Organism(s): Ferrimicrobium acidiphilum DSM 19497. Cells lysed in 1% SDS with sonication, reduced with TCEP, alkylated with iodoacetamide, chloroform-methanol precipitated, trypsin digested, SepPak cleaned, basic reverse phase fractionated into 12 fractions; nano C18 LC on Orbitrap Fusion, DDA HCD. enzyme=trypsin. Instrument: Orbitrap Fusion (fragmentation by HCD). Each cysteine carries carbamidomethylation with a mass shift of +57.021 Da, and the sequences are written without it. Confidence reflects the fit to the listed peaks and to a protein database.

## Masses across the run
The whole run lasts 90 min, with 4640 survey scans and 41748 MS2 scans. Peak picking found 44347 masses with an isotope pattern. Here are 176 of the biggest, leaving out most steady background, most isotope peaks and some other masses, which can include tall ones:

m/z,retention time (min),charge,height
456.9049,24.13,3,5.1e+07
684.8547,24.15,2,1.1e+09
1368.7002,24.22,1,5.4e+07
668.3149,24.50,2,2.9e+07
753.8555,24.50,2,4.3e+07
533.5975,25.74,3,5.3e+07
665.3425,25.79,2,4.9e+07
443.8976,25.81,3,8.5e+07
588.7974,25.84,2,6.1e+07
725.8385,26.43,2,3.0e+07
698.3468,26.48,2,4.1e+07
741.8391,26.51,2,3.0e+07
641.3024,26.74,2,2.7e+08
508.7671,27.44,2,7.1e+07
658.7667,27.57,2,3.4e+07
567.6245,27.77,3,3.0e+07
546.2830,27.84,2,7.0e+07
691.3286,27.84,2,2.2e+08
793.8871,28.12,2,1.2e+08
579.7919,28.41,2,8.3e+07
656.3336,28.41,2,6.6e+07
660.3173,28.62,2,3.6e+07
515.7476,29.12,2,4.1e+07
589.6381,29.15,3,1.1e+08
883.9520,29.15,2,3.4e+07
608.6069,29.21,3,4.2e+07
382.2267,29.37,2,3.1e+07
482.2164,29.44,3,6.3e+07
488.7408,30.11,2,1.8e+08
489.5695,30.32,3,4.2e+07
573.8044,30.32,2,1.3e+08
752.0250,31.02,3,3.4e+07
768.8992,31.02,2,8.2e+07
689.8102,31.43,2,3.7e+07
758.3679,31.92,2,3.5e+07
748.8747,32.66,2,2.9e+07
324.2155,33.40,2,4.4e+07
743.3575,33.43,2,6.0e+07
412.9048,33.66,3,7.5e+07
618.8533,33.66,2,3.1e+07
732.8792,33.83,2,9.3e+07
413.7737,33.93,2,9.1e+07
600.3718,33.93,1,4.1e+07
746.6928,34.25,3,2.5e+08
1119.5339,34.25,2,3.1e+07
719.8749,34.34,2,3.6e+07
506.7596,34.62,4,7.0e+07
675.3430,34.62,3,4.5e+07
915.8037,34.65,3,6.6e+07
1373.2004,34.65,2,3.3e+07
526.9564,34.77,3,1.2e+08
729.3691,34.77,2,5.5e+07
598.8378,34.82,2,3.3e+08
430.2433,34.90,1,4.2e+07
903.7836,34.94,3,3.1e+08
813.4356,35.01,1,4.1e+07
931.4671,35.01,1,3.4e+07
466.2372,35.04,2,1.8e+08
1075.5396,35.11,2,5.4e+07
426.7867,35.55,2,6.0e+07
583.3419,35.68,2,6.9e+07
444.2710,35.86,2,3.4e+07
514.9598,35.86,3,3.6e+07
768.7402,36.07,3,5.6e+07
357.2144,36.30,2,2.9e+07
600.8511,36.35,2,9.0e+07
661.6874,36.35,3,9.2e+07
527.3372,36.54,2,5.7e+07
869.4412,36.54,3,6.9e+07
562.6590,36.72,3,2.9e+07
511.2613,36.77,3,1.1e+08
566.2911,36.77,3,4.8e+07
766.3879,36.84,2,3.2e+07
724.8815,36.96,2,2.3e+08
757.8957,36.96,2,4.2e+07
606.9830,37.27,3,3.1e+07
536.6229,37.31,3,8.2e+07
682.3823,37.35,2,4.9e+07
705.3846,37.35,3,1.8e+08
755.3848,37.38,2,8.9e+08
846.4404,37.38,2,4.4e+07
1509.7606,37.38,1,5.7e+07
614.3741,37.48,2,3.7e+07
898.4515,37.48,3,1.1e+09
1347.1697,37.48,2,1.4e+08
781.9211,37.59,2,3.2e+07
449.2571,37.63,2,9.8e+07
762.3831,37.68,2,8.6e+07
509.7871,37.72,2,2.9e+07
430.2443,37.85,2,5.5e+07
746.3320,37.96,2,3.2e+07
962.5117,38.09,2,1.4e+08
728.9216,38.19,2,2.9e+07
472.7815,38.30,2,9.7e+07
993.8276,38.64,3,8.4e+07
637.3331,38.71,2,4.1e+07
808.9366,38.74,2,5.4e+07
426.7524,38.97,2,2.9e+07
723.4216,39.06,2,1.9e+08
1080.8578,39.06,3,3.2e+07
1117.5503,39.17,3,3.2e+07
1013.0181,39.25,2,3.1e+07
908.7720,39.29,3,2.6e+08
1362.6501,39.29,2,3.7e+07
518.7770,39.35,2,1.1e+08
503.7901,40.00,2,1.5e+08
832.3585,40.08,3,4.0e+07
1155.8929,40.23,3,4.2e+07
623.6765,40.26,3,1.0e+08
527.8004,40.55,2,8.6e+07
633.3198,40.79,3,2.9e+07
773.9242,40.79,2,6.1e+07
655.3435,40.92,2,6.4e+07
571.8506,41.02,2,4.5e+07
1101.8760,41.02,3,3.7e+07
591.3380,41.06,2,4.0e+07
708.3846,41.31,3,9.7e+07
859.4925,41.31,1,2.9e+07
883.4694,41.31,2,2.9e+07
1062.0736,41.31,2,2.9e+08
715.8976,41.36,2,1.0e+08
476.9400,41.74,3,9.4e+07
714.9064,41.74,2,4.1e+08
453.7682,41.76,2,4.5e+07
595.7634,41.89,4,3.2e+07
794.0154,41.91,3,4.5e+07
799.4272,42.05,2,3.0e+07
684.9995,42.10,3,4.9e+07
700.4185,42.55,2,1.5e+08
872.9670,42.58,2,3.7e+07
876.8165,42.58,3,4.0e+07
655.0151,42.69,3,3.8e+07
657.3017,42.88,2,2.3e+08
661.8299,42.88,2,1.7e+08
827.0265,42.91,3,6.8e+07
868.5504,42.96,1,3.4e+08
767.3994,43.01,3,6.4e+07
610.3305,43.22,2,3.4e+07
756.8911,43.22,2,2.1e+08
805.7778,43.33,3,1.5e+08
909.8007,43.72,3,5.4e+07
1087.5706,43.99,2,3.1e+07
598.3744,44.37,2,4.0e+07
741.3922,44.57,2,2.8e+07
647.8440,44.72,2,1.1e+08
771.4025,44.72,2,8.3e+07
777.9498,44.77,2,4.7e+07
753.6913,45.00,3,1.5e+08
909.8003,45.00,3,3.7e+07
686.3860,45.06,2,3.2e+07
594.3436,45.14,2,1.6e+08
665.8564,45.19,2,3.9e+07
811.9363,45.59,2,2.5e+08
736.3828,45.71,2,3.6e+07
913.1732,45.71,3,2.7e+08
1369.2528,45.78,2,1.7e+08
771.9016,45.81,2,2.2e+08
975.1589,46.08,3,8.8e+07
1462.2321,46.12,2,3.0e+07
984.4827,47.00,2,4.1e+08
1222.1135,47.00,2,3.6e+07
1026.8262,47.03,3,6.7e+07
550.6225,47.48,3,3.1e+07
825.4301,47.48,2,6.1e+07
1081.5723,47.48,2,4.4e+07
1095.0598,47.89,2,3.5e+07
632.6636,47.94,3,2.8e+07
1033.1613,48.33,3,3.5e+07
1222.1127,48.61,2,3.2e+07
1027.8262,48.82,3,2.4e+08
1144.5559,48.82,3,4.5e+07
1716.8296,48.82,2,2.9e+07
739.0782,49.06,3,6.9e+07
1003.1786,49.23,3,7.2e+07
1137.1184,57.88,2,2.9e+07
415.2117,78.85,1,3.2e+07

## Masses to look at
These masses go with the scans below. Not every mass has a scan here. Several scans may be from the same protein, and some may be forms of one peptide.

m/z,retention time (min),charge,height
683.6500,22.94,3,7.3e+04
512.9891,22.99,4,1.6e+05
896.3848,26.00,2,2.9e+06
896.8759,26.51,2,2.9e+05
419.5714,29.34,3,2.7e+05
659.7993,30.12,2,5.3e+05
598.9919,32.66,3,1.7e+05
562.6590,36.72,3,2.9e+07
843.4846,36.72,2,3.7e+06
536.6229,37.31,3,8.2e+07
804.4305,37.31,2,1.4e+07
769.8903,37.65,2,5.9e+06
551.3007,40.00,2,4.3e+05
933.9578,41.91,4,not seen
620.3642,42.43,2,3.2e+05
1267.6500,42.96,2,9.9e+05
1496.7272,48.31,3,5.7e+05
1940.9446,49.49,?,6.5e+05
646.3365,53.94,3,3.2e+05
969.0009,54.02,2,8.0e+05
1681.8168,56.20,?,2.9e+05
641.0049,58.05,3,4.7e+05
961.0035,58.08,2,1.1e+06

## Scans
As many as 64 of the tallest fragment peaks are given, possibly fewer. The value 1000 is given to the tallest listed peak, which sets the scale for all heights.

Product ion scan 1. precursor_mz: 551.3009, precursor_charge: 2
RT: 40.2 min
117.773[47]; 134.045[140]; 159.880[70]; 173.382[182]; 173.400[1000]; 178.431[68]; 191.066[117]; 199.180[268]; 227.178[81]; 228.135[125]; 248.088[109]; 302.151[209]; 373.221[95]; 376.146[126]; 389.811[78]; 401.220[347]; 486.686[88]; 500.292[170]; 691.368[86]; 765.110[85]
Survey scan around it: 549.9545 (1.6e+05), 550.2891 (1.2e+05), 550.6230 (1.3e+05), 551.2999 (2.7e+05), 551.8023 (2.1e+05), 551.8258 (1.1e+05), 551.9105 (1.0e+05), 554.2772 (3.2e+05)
Assigned peaks: y1 (134.045); y2 (191.066); y3 (248.088); y4 (376.146); b2 (227.178); a2 (199.180); int. PGF (302.151); int. PGFV (401.220)
What it could be:
- IIPGFVVQGGD, 0.99

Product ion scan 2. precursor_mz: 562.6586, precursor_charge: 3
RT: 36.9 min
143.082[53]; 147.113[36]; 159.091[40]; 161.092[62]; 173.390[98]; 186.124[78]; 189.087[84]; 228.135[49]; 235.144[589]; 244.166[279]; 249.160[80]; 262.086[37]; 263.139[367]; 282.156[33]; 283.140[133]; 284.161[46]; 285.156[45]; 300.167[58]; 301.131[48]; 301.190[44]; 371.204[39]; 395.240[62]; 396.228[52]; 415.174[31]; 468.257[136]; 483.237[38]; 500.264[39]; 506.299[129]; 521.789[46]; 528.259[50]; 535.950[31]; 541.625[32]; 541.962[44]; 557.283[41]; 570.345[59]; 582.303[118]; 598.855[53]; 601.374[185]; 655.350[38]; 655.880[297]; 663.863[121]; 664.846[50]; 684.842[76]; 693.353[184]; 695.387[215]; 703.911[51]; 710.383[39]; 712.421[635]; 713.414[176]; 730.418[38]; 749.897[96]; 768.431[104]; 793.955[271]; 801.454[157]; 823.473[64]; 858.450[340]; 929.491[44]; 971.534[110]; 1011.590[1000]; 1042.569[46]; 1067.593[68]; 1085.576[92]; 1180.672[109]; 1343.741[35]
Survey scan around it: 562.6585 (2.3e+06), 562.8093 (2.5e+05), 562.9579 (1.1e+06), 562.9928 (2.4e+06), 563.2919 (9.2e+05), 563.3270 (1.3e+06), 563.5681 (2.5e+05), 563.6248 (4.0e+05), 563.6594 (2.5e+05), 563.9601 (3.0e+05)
Assigned peaks: y1 (147.113); y2 (244.166); y5 (601.374); y5++ (301.190); y6 (730.418); y7 (801.454); y9 (1011.590); y9++ (506.299); y10++ (570.345); y11++ (598.855); y12++ (655.880); y13++ (712.421); y14++ (793.955); b2 (263.139); y13-NH3++ (703.911); b10-H2O (1067.593); a2 (235.144); int. GK (186.124); int. IN (228.135); int. ING (285.156); int. NGK (300.167); int. PIAEPF (655.350)
What it could be:
- VYINGKPIAEPFLPK, 0.99

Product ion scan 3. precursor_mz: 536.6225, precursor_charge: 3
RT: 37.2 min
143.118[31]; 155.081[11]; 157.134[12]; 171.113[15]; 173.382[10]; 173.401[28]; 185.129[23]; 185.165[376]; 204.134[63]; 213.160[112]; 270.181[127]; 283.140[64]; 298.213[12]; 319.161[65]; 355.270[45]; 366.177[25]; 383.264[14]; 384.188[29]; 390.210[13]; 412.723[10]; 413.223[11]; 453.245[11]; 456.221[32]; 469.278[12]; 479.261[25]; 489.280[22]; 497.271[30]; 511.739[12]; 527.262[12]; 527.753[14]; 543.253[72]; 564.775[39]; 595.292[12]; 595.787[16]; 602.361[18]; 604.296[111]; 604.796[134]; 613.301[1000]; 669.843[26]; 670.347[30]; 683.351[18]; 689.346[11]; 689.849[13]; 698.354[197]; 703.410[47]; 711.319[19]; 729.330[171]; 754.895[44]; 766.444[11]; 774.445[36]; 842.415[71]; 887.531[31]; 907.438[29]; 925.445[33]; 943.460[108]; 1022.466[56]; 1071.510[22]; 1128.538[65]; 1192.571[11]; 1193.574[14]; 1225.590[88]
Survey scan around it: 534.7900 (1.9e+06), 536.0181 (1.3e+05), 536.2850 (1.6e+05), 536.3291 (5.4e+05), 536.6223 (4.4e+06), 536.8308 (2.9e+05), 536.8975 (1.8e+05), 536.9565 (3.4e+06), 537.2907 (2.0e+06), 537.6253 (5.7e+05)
Assigned peaks: y2 (204.134); y3 (319.161); y4 (456.221); y5 (543.253); y6 (729.330); y7 (842.415); y8 (943.460); y10 (1128.538); y10++ (564.775); y11 (1225.590); y11++ (613.301); y12++ (669.843); y13++ (698.354); y14++ (754.895); b2 (213.160); b3 (270.181); b4 (383.264); b8 (766.444); y6-H2O (711.319); y8-H2O (925.445); y9-H2O++ (527.262); y9-NH3++ (527.753); y11-H2O++ (604.296); y13-H2O++ (689.346); a2 (185.165); a4 (355.270); int. IG-CO (143.118); int. PG (155.081); int. IG (171.113); int. PGQ (283.140); int. PGQT (384.188); int. PGQTI (497.271); int. PGQTIW (683.351); y11-H2O++ 13C (604.796); y12++ 13C (670.347); y13-H2O++ 13C (689.849)
What it could be:
- VIGLPGQTIWSHN(deam)GK, 0.99

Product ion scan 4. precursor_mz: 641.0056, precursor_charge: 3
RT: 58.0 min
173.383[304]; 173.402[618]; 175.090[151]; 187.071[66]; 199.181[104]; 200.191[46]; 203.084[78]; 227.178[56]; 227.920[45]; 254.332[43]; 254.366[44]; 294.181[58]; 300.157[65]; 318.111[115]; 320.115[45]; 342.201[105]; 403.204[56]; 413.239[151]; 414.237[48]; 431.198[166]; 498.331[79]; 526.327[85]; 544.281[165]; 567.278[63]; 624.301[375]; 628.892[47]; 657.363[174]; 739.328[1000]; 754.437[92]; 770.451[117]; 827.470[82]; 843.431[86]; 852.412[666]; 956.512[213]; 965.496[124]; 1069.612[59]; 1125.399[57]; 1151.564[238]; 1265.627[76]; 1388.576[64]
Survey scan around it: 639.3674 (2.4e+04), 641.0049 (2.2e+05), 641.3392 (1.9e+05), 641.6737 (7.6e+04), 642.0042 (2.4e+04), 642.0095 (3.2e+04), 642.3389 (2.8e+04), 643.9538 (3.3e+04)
Assigned peaks: y2 (294.181); y5 (567.278); y6 (624.301); y7 (739.328); y8 (852.412); y9 (965.496); y11 (1151.564); b2 (203.084); b3 (318.111); b4 (431.198); b5 (544.281); b6 (657.363); b7 (770.451); b8 (827.470); b9 (956.512); a2 (175.090); a4 (403.204); int. GE (187.071); int. LI-CO (199.181); int. LI (227.178); int. LGE (300.157); int. DLI (342.201); int. LLGE (413.239)
What it could be:
- AMDLILLGELIDGSDAFK, 0.99

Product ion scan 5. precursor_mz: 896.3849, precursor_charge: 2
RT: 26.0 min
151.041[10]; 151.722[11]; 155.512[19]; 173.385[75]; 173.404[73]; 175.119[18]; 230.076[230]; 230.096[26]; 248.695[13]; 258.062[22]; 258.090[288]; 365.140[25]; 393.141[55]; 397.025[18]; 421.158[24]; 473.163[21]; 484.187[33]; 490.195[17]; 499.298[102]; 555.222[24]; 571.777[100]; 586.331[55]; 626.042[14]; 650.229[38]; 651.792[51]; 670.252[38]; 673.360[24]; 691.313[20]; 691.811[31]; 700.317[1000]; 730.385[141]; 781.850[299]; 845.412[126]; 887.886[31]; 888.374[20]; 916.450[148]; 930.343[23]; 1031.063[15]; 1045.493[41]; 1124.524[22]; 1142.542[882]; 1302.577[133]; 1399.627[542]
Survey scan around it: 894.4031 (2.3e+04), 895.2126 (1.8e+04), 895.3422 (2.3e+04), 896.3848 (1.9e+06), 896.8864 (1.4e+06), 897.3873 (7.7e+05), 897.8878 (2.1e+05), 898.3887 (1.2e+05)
Assigned peaks: y1 (175.119); y4 (499.298); y5 (586.331); y6 (673.360); y7 (730.385); y8 (845.412); y9 (916.450); y10 (1045.493); y11 (1142.542); y11++ (571.777); y12 (1302.577); y12++ (651.792); y13 (1399.627); y13++ (700.317); y14++ (781.850); b2 (230.076); b3 (393.141); b4 (490.195); b5 (650.229); y11-H2O (1124.524); y13-H2O++ (691.313); y13-NH3++ (691.811); b4-NH3 (473.163); int. PC-CO (230.096); int. PC (258.090); int. YPC (421.158); int. PCPE (484.187); int. PCPEA (555.222); int. PCPEAD (670.252)
What it could be:
- DNYPCPEADGSSPQVR, 0.99

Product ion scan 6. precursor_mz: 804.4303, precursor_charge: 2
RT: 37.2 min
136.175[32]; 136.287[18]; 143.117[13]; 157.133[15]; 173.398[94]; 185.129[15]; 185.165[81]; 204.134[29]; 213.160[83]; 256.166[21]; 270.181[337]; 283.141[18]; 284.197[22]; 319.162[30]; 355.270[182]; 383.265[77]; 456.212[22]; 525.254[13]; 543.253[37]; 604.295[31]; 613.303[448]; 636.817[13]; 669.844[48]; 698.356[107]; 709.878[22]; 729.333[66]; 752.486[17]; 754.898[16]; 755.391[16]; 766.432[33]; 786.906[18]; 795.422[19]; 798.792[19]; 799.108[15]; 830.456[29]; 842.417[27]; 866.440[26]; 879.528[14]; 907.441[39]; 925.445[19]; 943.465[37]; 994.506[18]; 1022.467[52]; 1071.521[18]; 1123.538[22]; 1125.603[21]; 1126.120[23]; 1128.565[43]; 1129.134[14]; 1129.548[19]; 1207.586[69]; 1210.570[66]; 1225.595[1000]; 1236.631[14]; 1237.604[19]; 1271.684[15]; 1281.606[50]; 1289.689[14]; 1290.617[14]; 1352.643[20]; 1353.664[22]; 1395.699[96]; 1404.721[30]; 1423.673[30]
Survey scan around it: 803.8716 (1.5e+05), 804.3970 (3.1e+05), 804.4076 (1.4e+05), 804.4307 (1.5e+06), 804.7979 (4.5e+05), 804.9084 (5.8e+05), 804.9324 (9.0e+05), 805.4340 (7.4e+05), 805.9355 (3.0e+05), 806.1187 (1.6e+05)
Same neutral mass as scan 3, in a different charge state and at about the same time. Recurring here: that scan's y6, y7, y8, y11, y11++, y12++, y13++ and y14++.
Assigned peaks: y2 (204.134); y3 (319.162); y5 (543.253); y6 (729.333); y7 (842.417); y8 (943.465); y9 (1071.521); y11 (1225.595); y11++ (613.303); y12++ (669.844); y13 (1395.699); y13++ (698.356); y14++ (754.898); b2 (213.160); b3 (270.181); b4 (383.265); b9 (879.528); b12 (1289.689); b13 (1404.721); y8-H2O (925.445); y11-H2O (1207.586); y11-H2O++ (604.295); b12-H2O (1271.684); a2 (185.165); a4 (355.270); p-H2O++ (795.422); int. PGQ (283.141); int. IGL (284.197)
What it could be:
- VIGLPGQTIWSHN(deam)GK, 0.99

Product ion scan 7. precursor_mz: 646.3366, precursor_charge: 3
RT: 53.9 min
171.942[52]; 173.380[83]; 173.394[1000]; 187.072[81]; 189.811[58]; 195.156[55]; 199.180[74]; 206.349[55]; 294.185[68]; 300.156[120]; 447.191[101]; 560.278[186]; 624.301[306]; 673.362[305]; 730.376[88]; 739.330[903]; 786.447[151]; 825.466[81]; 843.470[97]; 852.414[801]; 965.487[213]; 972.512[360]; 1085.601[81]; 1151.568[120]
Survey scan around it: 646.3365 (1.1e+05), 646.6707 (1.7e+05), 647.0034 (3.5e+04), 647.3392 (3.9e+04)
Compared with scan 4, the neutral mass is about 15.99 Da heavier. Recurring here: scan 4's y2, y6, y7, y8 and y11. Shifted by that mass: that scan's b4 to 447.191, b5 to 560.278, b6 to 673.362, b7 to 786.447, b8 to 843.470.
Assigned peaks: y2 (294.185); y6 (624.301); y7 (739.330); y8 (852.414); y11 (1151.568); b4 (447.191); b5 (560.278); b6 (673.362); b7 (786.447); b8 (843.470); b9 (972.512); b10 (1085.601); b8-H2O (825.466); int. GE (187.072); int. LGE (300.156)
What it could be:
- AM(ox)DLILLGELIDGSDAFK, 0.99

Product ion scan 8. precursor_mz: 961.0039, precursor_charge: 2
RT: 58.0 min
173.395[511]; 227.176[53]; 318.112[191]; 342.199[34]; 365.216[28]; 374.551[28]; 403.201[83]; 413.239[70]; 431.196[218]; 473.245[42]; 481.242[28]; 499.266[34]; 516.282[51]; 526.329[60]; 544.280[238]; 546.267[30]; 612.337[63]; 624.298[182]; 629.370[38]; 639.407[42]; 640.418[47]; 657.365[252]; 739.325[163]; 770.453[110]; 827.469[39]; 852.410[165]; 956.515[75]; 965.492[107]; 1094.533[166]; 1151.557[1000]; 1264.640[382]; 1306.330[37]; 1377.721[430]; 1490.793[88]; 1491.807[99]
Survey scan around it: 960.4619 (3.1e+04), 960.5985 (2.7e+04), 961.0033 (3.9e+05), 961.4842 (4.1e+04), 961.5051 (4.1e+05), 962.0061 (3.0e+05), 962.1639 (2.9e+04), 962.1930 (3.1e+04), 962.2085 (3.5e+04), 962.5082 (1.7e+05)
Same neutral mass as scan 4, at another charge and at about the same time. Recurring here: scan 4's b7, b8, b9, y6, y7, y8, y9 and y11.
Assigned peaks: y3 (365.216); y6 (624.298); y7 (739.325); y8 (852.410); y9 (965.492); y10 (1094.533); y11 (1151.557); y12 (1264.640); y13 (1377.721); b3 (318.112); b4 (431.196); b5 (544.280); b6 (657.365); b7 (770.453); b8 (827.469); b9 (956.515); a4 (403.201); a5 (516.282); a6 (629.370); int. LI (227.176); int. DLI (342.199); int. LLGE (413.239); int. MDLI (473.245)
What it could be:
- AMDLILLGELIDGSDAFK, 0.99

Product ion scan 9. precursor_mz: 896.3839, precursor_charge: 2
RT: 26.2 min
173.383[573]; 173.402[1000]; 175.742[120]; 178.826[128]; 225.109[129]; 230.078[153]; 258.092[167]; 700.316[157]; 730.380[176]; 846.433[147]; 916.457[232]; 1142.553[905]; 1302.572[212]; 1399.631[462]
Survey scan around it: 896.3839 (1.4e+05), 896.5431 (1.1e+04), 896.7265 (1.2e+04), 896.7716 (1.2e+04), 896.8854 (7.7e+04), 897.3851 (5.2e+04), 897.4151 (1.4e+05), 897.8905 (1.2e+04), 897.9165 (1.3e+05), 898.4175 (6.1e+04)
The same precursor as scan 5 and at about the same time. The peaks in common include that scan's b2, y7, y9, y11, y12, y13 and y13++.
Assigned peaks: y7 (730.380); y9 (916.457); y11 (1142.553); y12 (1302.572); y13 (1399.631); y13++ (700.316); b2 (230.078); int. PC (258.092)
What it could be:
- DNYPCPEADGSSPQVR, 0.90

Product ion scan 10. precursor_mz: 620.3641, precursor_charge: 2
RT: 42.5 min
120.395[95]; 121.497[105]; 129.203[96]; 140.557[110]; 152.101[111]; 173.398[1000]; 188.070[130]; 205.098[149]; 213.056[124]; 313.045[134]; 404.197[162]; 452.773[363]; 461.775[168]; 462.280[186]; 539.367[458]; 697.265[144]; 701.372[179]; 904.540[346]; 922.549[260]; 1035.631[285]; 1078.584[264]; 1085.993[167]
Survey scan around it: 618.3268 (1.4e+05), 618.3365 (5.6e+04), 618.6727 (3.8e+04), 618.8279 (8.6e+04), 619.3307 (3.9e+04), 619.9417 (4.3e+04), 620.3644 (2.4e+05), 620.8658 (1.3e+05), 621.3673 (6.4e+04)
Assigned peaks: y1 (205.098); y6 (701.372); b5 (539.367); b9 (922.549); b9++ (461.775); b10 (1035.631); b9-H2O (904.540); b9-H2O++ (452.773); b9++ 13C (462.280)
What it could be:
- RVIGLPGQTIW, 0.75

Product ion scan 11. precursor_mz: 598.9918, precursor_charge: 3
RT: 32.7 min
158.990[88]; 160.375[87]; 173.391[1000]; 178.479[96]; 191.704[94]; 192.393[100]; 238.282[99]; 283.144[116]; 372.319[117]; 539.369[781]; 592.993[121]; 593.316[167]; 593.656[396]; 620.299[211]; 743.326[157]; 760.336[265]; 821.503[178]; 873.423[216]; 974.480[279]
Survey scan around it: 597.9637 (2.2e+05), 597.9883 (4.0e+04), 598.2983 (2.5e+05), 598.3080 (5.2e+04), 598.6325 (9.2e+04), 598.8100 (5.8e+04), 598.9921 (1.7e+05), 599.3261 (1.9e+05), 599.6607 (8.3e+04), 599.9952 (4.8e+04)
Assigned peaks: y6 (760.336); y7 (873.423); y8 (974.480); b5 (539.369); b8 (821.503); y11-NH3++ (620.299); p-H2O+++ (592.993); p-NH3+++ (593.316); int. PGQ (283.144)
What it could be:
- RVIGLPGQTIW(diox)SHNGK, 0.35

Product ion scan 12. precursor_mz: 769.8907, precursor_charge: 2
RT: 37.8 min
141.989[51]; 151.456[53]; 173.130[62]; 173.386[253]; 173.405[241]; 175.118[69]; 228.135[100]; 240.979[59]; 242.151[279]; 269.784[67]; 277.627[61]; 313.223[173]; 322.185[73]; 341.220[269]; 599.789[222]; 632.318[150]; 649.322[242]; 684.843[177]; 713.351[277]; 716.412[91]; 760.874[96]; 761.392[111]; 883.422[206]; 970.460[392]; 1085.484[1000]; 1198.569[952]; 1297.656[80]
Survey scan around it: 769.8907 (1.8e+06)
Assigned peaks: y1 (175.118); y2 (322.185); y4 (632.318); y7 (883.422); y8 (970.460); y9 (1085.484); y10 (1198.569); y10++ (599.789); y11 (1297.656); y11++ (649.322); y12++ (684.843); y13++ (713.351); b3 (242.151); b4 (341.220); a4 (313.223); p-NH3++ (761.392); int. GAV (228.135)
What it could be:
- IGAVLDSGGHYFFR, 0.99

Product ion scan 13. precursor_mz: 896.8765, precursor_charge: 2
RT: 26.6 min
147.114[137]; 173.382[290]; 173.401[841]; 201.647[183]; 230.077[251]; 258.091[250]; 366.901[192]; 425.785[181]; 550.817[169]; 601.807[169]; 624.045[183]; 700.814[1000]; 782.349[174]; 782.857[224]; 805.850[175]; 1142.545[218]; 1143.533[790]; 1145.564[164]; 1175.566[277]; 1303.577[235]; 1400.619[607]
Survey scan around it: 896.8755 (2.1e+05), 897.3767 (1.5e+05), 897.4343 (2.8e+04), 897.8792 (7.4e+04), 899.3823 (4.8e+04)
Relative to scan 5, the neutral mass is about 0.98 Da heavier. Shared peaks include that scan's b2. Moved by the same mass, divided by the ion's charge: scan 5's y11 to 1143.533, y12 to 1303.577, y13 to 1400.619, y13++ to 700.814, y14++ to 782.349.
Assigned peaks: y11 (1143.533); y12 (1303.577); y13 (1400.619); y13++ (700.814); y14++ (782.349); b2 (230.077); int. PC (258.091); y14++ 13C (782.857)
What it could be:
- DNYPCPEADGSSPQ(deam)VR, 0.75

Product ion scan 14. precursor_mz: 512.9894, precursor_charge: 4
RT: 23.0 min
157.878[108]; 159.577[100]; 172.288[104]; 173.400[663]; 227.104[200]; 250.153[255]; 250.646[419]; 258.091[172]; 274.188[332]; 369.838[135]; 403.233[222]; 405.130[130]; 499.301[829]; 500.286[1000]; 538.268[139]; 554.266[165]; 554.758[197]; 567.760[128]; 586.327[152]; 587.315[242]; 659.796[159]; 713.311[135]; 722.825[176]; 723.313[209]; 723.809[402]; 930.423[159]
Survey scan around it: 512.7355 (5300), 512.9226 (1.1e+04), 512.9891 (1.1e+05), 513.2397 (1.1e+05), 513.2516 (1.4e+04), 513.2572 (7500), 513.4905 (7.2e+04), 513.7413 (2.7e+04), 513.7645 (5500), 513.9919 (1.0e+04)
Assigned peaks: y2 (274.188); y3 (403.233); y4 (500.286); y4++ (250.646); y5 (587.315); b11++ (659.796); b13-H2O++ (722.825); b13-NH3++ (723.313)
What it could be:
- KKDNYPCPEADGSSPQ(deam)VR, 0.85

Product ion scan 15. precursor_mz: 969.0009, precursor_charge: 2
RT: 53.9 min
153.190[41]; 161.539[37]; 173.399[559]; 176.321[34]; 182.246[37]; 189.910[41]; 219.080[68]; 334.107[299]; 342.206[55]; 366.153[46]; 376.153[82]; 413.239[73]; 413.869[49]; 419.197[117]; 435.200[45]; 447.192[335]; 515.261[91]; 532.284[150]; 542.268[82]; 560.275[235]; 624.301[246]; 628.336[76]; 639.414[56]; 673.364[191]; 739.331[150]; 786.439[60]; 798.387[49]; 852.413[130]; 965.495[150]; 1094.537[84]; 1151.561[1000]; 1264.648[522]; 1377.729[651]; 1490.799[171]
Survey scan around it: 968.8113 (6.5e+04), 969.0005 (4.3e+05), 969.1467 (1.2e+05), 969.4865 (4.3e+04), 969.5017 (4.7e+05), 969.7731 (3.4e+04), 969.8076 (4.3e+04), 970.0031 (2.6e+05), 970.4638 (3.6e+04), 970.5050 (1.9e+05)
The same neutral mass as scan 7, at another charge and at about the same time. Shared peaks include scan 7's b4, b5, b6, b7, y6, y7, y8 and y11.
Assigned peaks: y6 (624.301); y7 (739.331); y8 (852.413); y9 (965.495); y10 (1094.537); y11 (1151.561); y12 (1264.648); y13 (1377.729); b2 (219.080); b3 (334.107); b4 (447.192); b5 (560.275); b6 (673.364); b7 (786.439); b5-H2O (542.268); a4 (419.197); a5 (532.284); int. M(ox)DL (376.153); int. LLGE (413.239)
What it could be:
- AM(ox)DLILLGELIDGSDAFK, 0.99

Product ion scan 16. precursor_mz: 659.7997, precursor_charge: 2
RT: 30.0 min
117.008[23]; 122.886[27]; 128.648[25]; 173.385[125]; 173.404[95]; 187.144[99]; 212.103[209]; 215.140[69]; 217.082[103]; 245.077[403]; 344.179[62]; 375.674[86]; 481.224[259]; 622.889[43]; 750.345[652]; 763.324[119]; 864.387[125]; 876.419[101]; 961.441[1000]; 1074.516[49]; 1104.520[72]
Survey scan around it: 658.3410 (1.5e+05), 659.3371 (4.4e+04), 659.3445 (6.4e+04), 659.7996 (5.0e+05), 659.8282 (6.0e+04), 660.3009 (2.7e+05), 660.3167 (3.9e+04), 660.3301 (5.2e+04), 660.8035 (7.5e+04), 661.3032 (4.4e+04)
Assigned peaks: y6 (750.345); y6++ (375.674); y7 (864.387); y8 (961.441); y8++ (481.224); y9 (1074.516); b2 (245.077); a2 (217.082); int. PN (212.103)
What it could be:
- DELPNPGEYQ(deam)R, 0.80

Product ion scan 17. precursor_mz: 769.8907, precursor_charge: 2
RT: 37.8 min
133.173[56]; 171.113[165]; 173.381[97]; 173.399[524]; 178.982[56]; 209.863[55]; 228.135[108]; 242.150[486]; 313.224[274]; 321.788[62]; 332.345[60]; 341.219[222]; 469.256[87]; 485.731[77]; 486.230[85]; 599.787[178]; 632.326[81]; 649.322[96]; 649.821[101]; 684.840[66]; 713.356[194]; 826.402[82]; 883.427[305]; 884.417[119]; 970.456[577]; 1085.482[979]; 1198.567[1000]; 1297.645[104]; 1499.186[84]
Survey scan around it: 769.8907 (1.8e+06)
Same precursor as scan 12 and at about the same time. Recurring here: that scan's y8, y9, y10, y10++, y11, y11++, y12++ and y13++.
Assigned peaks: y3 (469.256); y4 (632.326); y6 (826.402); y7 (883.427); y8 (970.456); y8++ (485.731); y9 (1085.482); y10 (1198.567); y10++ (599.787); y11 (1297.645); y11++ (649.322); y12++ (684.840); y13++ (713.356); b2 (171.113); b3 (242.150); b4 (341.219); a4 (313.224); int. GAV (228.135); y8++ 13C (486.230); y11++ 13C (649.821)
What it could be:
- IGAVLDSGGHYFFR, 0.99

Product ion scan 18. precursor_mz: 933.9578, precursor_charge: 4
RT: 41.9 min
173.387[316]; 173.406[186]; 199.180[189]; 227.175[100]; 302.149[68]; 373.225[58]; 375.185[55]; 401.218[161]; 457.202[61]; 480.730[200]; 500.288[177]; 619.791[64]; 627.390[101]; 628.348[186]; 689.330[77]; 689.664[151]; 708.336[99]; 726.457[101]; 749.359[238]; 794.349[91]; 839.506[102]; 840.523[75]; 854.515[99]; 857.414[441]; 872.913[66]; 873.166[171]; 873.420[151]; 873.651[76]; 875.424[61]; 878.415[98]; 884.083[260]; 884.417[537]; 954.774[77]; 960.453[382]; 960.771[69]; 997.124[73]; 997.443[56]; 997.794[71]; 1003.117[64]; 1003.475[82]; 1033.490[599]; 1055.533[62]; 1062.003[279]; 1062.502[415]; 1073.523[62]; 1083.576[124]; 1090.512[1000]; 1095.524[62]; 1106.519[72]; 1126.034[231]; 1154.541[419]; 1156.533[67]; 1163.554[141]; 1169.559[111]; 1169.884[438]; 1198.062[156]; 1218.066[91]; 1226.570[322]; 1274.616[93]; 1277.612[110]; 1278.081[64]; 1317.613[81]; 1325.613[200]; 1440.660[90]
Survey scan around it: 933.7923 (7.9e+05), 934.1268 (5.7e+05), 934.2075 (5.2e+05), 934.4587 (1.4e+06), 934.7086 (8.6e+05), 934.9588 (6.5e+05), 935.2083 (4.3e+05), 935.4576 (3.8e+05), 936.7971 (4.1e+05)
Assigned peaks: y6 (749.359); y6++ (375.185); y8 (960.453); y8++ (480.730); y11 (1317.613); y17++ (1033.490); y17+++ (689.330); y18++ (1062.003); y18+++ (708.336); y19++ (1090.512); y20++ (1126.034); y21++ (1154.541); y22++ (1198.062); y23++ (1226.570); y25++ (1325.613); y25+++ (884.083); y29+++ (1003.117); y34+++ (1169.559); b2 (227.175); b6 (627.390); b7 (726.457); b8 (854.515); b11 (1083.576); y9-H2O (1055.533); y23-NH3++ (1218.066); a2 (199.180); int. PGF (302.149); int. PGFV (401.218); int. PGFVV (500.288); int. PGFVVQ (628.348); y17+++ 13C (689.664); y25+++ 13C (884.417); y18++ 13C (1062.502); y34+++ 13C (1169.884)
What it could be:
- IIPGFVVQGGDPTGSGAGGPGYQFRDELPNPGEYQR, 0.90

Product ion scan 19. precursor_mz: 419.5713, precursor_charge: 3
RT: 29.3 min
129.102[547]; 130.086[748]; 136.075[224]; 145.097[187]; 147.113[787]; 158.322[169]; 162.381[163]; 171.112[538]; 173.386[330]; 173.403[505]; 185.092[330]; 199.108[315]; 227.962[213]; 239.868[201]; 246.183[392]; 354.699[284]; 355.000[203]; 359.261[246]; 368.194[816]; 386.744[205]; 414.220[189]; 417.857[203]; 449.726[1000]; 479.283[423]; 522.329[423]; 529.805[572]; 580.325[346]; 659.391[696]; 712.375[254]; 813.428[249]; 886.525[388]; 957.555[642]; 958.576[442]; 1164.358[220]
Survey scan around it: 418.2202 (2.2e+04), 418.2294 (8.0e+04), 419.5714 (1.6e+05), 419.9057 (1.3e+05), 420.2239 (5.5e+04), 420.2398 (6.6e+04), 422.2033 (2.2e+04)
Assigned peaks: y1 (147.113); y2 (246.183); y3 (359.261); y4 (522.329); y5 (659.391); y6++ (386.744); y7 (886.525); y8 (957.555); y8++ (479.283); y9++ (529.805); y10++ (580.325); b2 (199.108); b7++ (368.194); b8++ (449.726); y1-H2O (129.102); y1-NH3 (130.086); a2 (171.112); Y immonium (136.075)
What it could be:
- PTTANIHYLVK, 0.99

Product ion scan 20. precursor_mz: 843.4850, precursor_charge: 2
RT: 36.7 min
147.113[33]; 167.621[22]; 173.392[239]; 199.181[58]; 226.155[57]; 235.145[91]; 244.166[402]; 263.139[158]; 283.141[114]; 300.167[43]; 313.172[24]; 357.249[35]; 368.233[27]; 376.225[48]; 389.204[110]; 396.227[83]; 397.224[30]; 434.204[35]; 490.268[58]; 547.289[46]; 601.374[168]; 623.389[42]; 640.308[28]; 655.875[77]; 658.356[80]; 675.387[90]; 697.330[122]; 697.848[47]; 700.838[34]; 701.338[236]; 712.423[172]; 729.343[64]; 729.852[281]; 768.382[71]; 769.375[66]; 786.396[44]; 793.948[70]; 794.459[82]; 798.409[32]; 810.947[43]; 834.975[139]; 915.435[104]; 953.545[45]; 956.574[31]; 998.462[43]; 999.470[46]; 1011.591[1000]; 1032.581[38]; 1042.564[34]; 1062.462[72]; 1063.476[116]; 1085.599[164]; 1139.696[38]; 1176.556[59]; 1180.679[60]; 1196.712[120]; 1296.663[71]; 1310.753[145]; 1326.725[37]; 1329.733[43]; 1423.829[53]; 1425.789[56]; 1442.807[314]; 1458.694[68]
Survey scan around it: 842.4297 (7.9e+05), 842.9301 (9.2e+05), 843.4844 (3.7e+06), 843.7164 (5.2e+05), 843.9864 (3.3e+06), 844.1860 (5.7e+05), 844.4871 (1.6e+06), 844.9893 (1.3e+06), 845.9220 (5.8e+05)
Same neutral mass as scan 2, at another charge and at about the same time. Shared peaks include scan 2's b2, y1, y2, y5, y9, y12++, y13++ and y14++.
Assigned peaks: y1 (147.113); y2 (244.166); y3 (357.249); y5 (601.374); y9 (1011.591); y10 (1139.696); y11 (1196.712); y12 (1310.753); y12++ (655.875); y13 (1423.829); y13++ (712.423); y14++ (793.948); b2 (263.139); b3 (376.225); b4 (490.268); b5 (547.289); b6 (675.387); b9 (956.574); b10 (1085.599); b12 (1329.733); b13 (1442.807); y2-H2O (226.155); b6-NH3 (658.356); b13-NH3 (1425.789); a2 (235.145); p-NH3++ (834.975); int. NGK (300.167); int. NGKP (397.224)
What it could be:
- VYINGKPIAEPFLPK, 0.99

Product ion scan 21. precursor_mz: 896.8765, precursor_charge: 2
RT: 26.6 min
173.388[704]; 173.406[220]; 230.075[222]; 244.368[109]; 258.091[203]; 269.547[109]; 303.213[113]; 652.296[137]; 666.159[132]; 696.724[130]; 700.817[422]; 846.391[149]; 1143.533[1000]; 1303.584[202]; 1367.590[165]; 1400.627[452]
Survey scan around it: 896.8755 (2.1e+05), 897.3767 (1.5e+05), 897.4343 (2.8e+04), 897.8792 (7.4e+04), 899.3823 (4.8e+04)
Against scan 5, the neutral mass is about 0.98 Da heavier. The peaks in common include scan 5's b2. Shifted by that mass, divided by the ion's charge: that scan's y8 to 846.391, y11 to 1143.533, y12 to 1303.584, y12++ to 652.296, y13 to 1400.627.
Assigned peaks: y8 (846.391); y11 (1143.533); y12 (1303.584); y12++ (652.296); y13 (1400.627); y13++ (700.817); b2 (230.075); int. PC (258.091)
What it could be:
- DNYPCPEADGSSPQ(deam)VR, 0.80

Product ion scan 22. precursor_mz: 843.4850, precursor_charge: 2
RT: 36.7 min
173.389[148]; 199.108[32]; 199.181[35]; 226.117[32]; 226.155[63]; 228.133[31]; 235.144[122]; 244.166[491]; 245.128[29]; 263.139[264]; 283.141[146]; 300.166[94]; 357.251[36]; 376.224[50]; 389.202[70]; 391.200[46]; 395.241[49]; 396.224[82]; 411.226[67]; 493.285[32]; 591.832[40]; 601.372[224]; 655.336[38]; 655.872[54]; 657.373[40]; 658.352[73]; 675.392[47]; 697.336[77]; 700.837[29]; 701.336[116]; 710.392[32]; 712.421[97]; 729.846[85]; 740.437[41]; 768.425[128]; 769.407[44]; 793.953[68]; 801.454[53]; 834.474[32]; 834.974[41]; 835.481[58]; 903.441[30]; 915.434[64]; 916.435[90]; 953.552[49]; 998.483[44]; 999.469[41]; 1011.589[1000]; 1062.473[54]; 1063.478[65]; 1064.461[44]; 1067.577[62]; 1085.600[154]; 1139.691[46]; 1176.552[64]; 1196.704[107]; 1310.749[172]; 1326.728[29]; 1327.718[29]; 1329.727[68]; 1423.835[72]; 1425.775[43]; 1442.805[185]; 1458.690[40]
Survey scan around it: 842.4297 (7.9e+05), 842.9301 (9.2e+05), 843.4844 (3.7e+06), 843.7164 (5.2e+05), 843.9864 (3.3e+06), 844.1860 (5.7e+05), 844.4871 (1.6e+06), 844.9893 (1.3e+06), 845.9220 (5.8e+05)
Same precursor as scan 20 and at about the same time. The peaks in common include that scan's y9, y10, y11, y12, y12++, y13, y13++ and y14++.
Assigned peaks: y2 (244.166); y3 (357.251); y5 (601.372); y7 (801.454); y9 (1011.589); y10 (1139.691); y11 (1196.704); y12 (1310.749); y12++ (655.872); y13 (1423.835); y13++ (712.421); y14++ (793.953); b2 (263.139); b3 (376.224); b6 (675.392); b10 (1085.600); b11++ (591.832); b12 (1329.727); b13 (1442.805); y2-H2O (226.155); b2-H2O (245.128); b6-H2O (657.373); b6-NH3 (658.352); b13-NH3 (1425.775); a2 (235.144); p-H2O++ (834.474); p-NH3++ (834.974); int. IN (228.133); int. NGK (300.166); int. YIN (391.200); int. PIAE (411.226); p-NH3++ 13C (835.481)
What it could be:
- VYINGKPIAEPFLPK, 0.99

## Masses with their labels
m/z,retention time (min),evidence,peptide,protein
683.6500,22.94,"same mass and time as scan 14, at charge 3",KKDNYPCPEADGSSPQ(deam)VR,ppiB
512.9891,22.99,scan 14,KKDNYPCPEADGSSPQ(deam)VR,ppiB
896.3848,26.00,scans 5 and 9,DNYPCPEADGSSPQVR,ppiB
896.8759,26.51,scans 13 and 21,DNYPCPEADGSSPQ(deam)VR (uncertain),"ppiB, if the peptide is right"
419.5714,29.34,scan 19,PTTANIHYLVK,sipT
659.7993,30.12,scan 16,DELPNPGEYQ(deam)R (uncertain),"ppiB, if the peptide is right"
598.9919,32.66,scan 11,RVIGLPGQTIW(diox)SHNGK (only a guess),"sipT, if the peptide is right"
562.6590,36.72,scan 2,VYINGKPIAEPFLPK,sipT
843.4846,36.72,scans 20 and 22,VYINGKPIAEPFLPK,sipT
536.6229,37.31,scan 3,VIGLPGQTIWSHN(deam)GK,sipT
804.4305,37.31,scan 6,VIGLPGQTIWSHN(deam)GK,sipT
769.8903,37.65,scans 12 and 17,IGAVLDSGGHYFFR,paaG1
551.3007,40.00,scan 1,IIPGFVVQGGD,ppiB
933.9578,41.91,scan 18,IIPGFVVQGGDPTGSGAGGPGYQFRDELPNPGEYQR,ppiB
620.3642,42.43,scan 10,RVIGLPGQTIW (uncertain),"sipT, if the peptide is right"
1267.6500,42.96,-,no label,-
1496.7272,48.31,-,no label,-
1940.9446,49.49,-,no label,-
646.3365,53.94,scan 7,AM(ox)DLILLGELIDGSDAFK,paaG1
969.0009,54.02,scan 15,AM(ox)DLILLGELIDGSDAFK,paaG1
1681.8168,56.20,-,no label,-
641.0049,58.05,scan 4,AMDLILLGELIDGSDAFK,paaG1
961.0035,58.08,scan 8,AMDLILLGELIDGSDAFK,paaG1

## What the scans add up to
- Scans 1, 5, 9, 14 and 18: 4 peptides of Peptidyl-prolyl cis-trans isomerase (ppiB, A0A0D8FWD5). These scans cover residues 5-22 and 82-117 of its 190 residues. Scans 13, 16 and 21 may belong here too.
- Scans 2, 3, 6, 19, 20 and 22: 3 peptides of Signal peptidase I (sipT, A0A0D8FXK4). These scans cover residues 91-101 and 103-132 of its 195 residues. Scans 10 and 11 may belong here too.
- Scans 4, 7, 8, 12, 15 and 17: 2 peptides of 1,2-epoxyphenylacetyl-CoA isomerase (paaG1, A0A0D8FU83). These scans cover residues 146-159 and 166-183 of its 268 residues.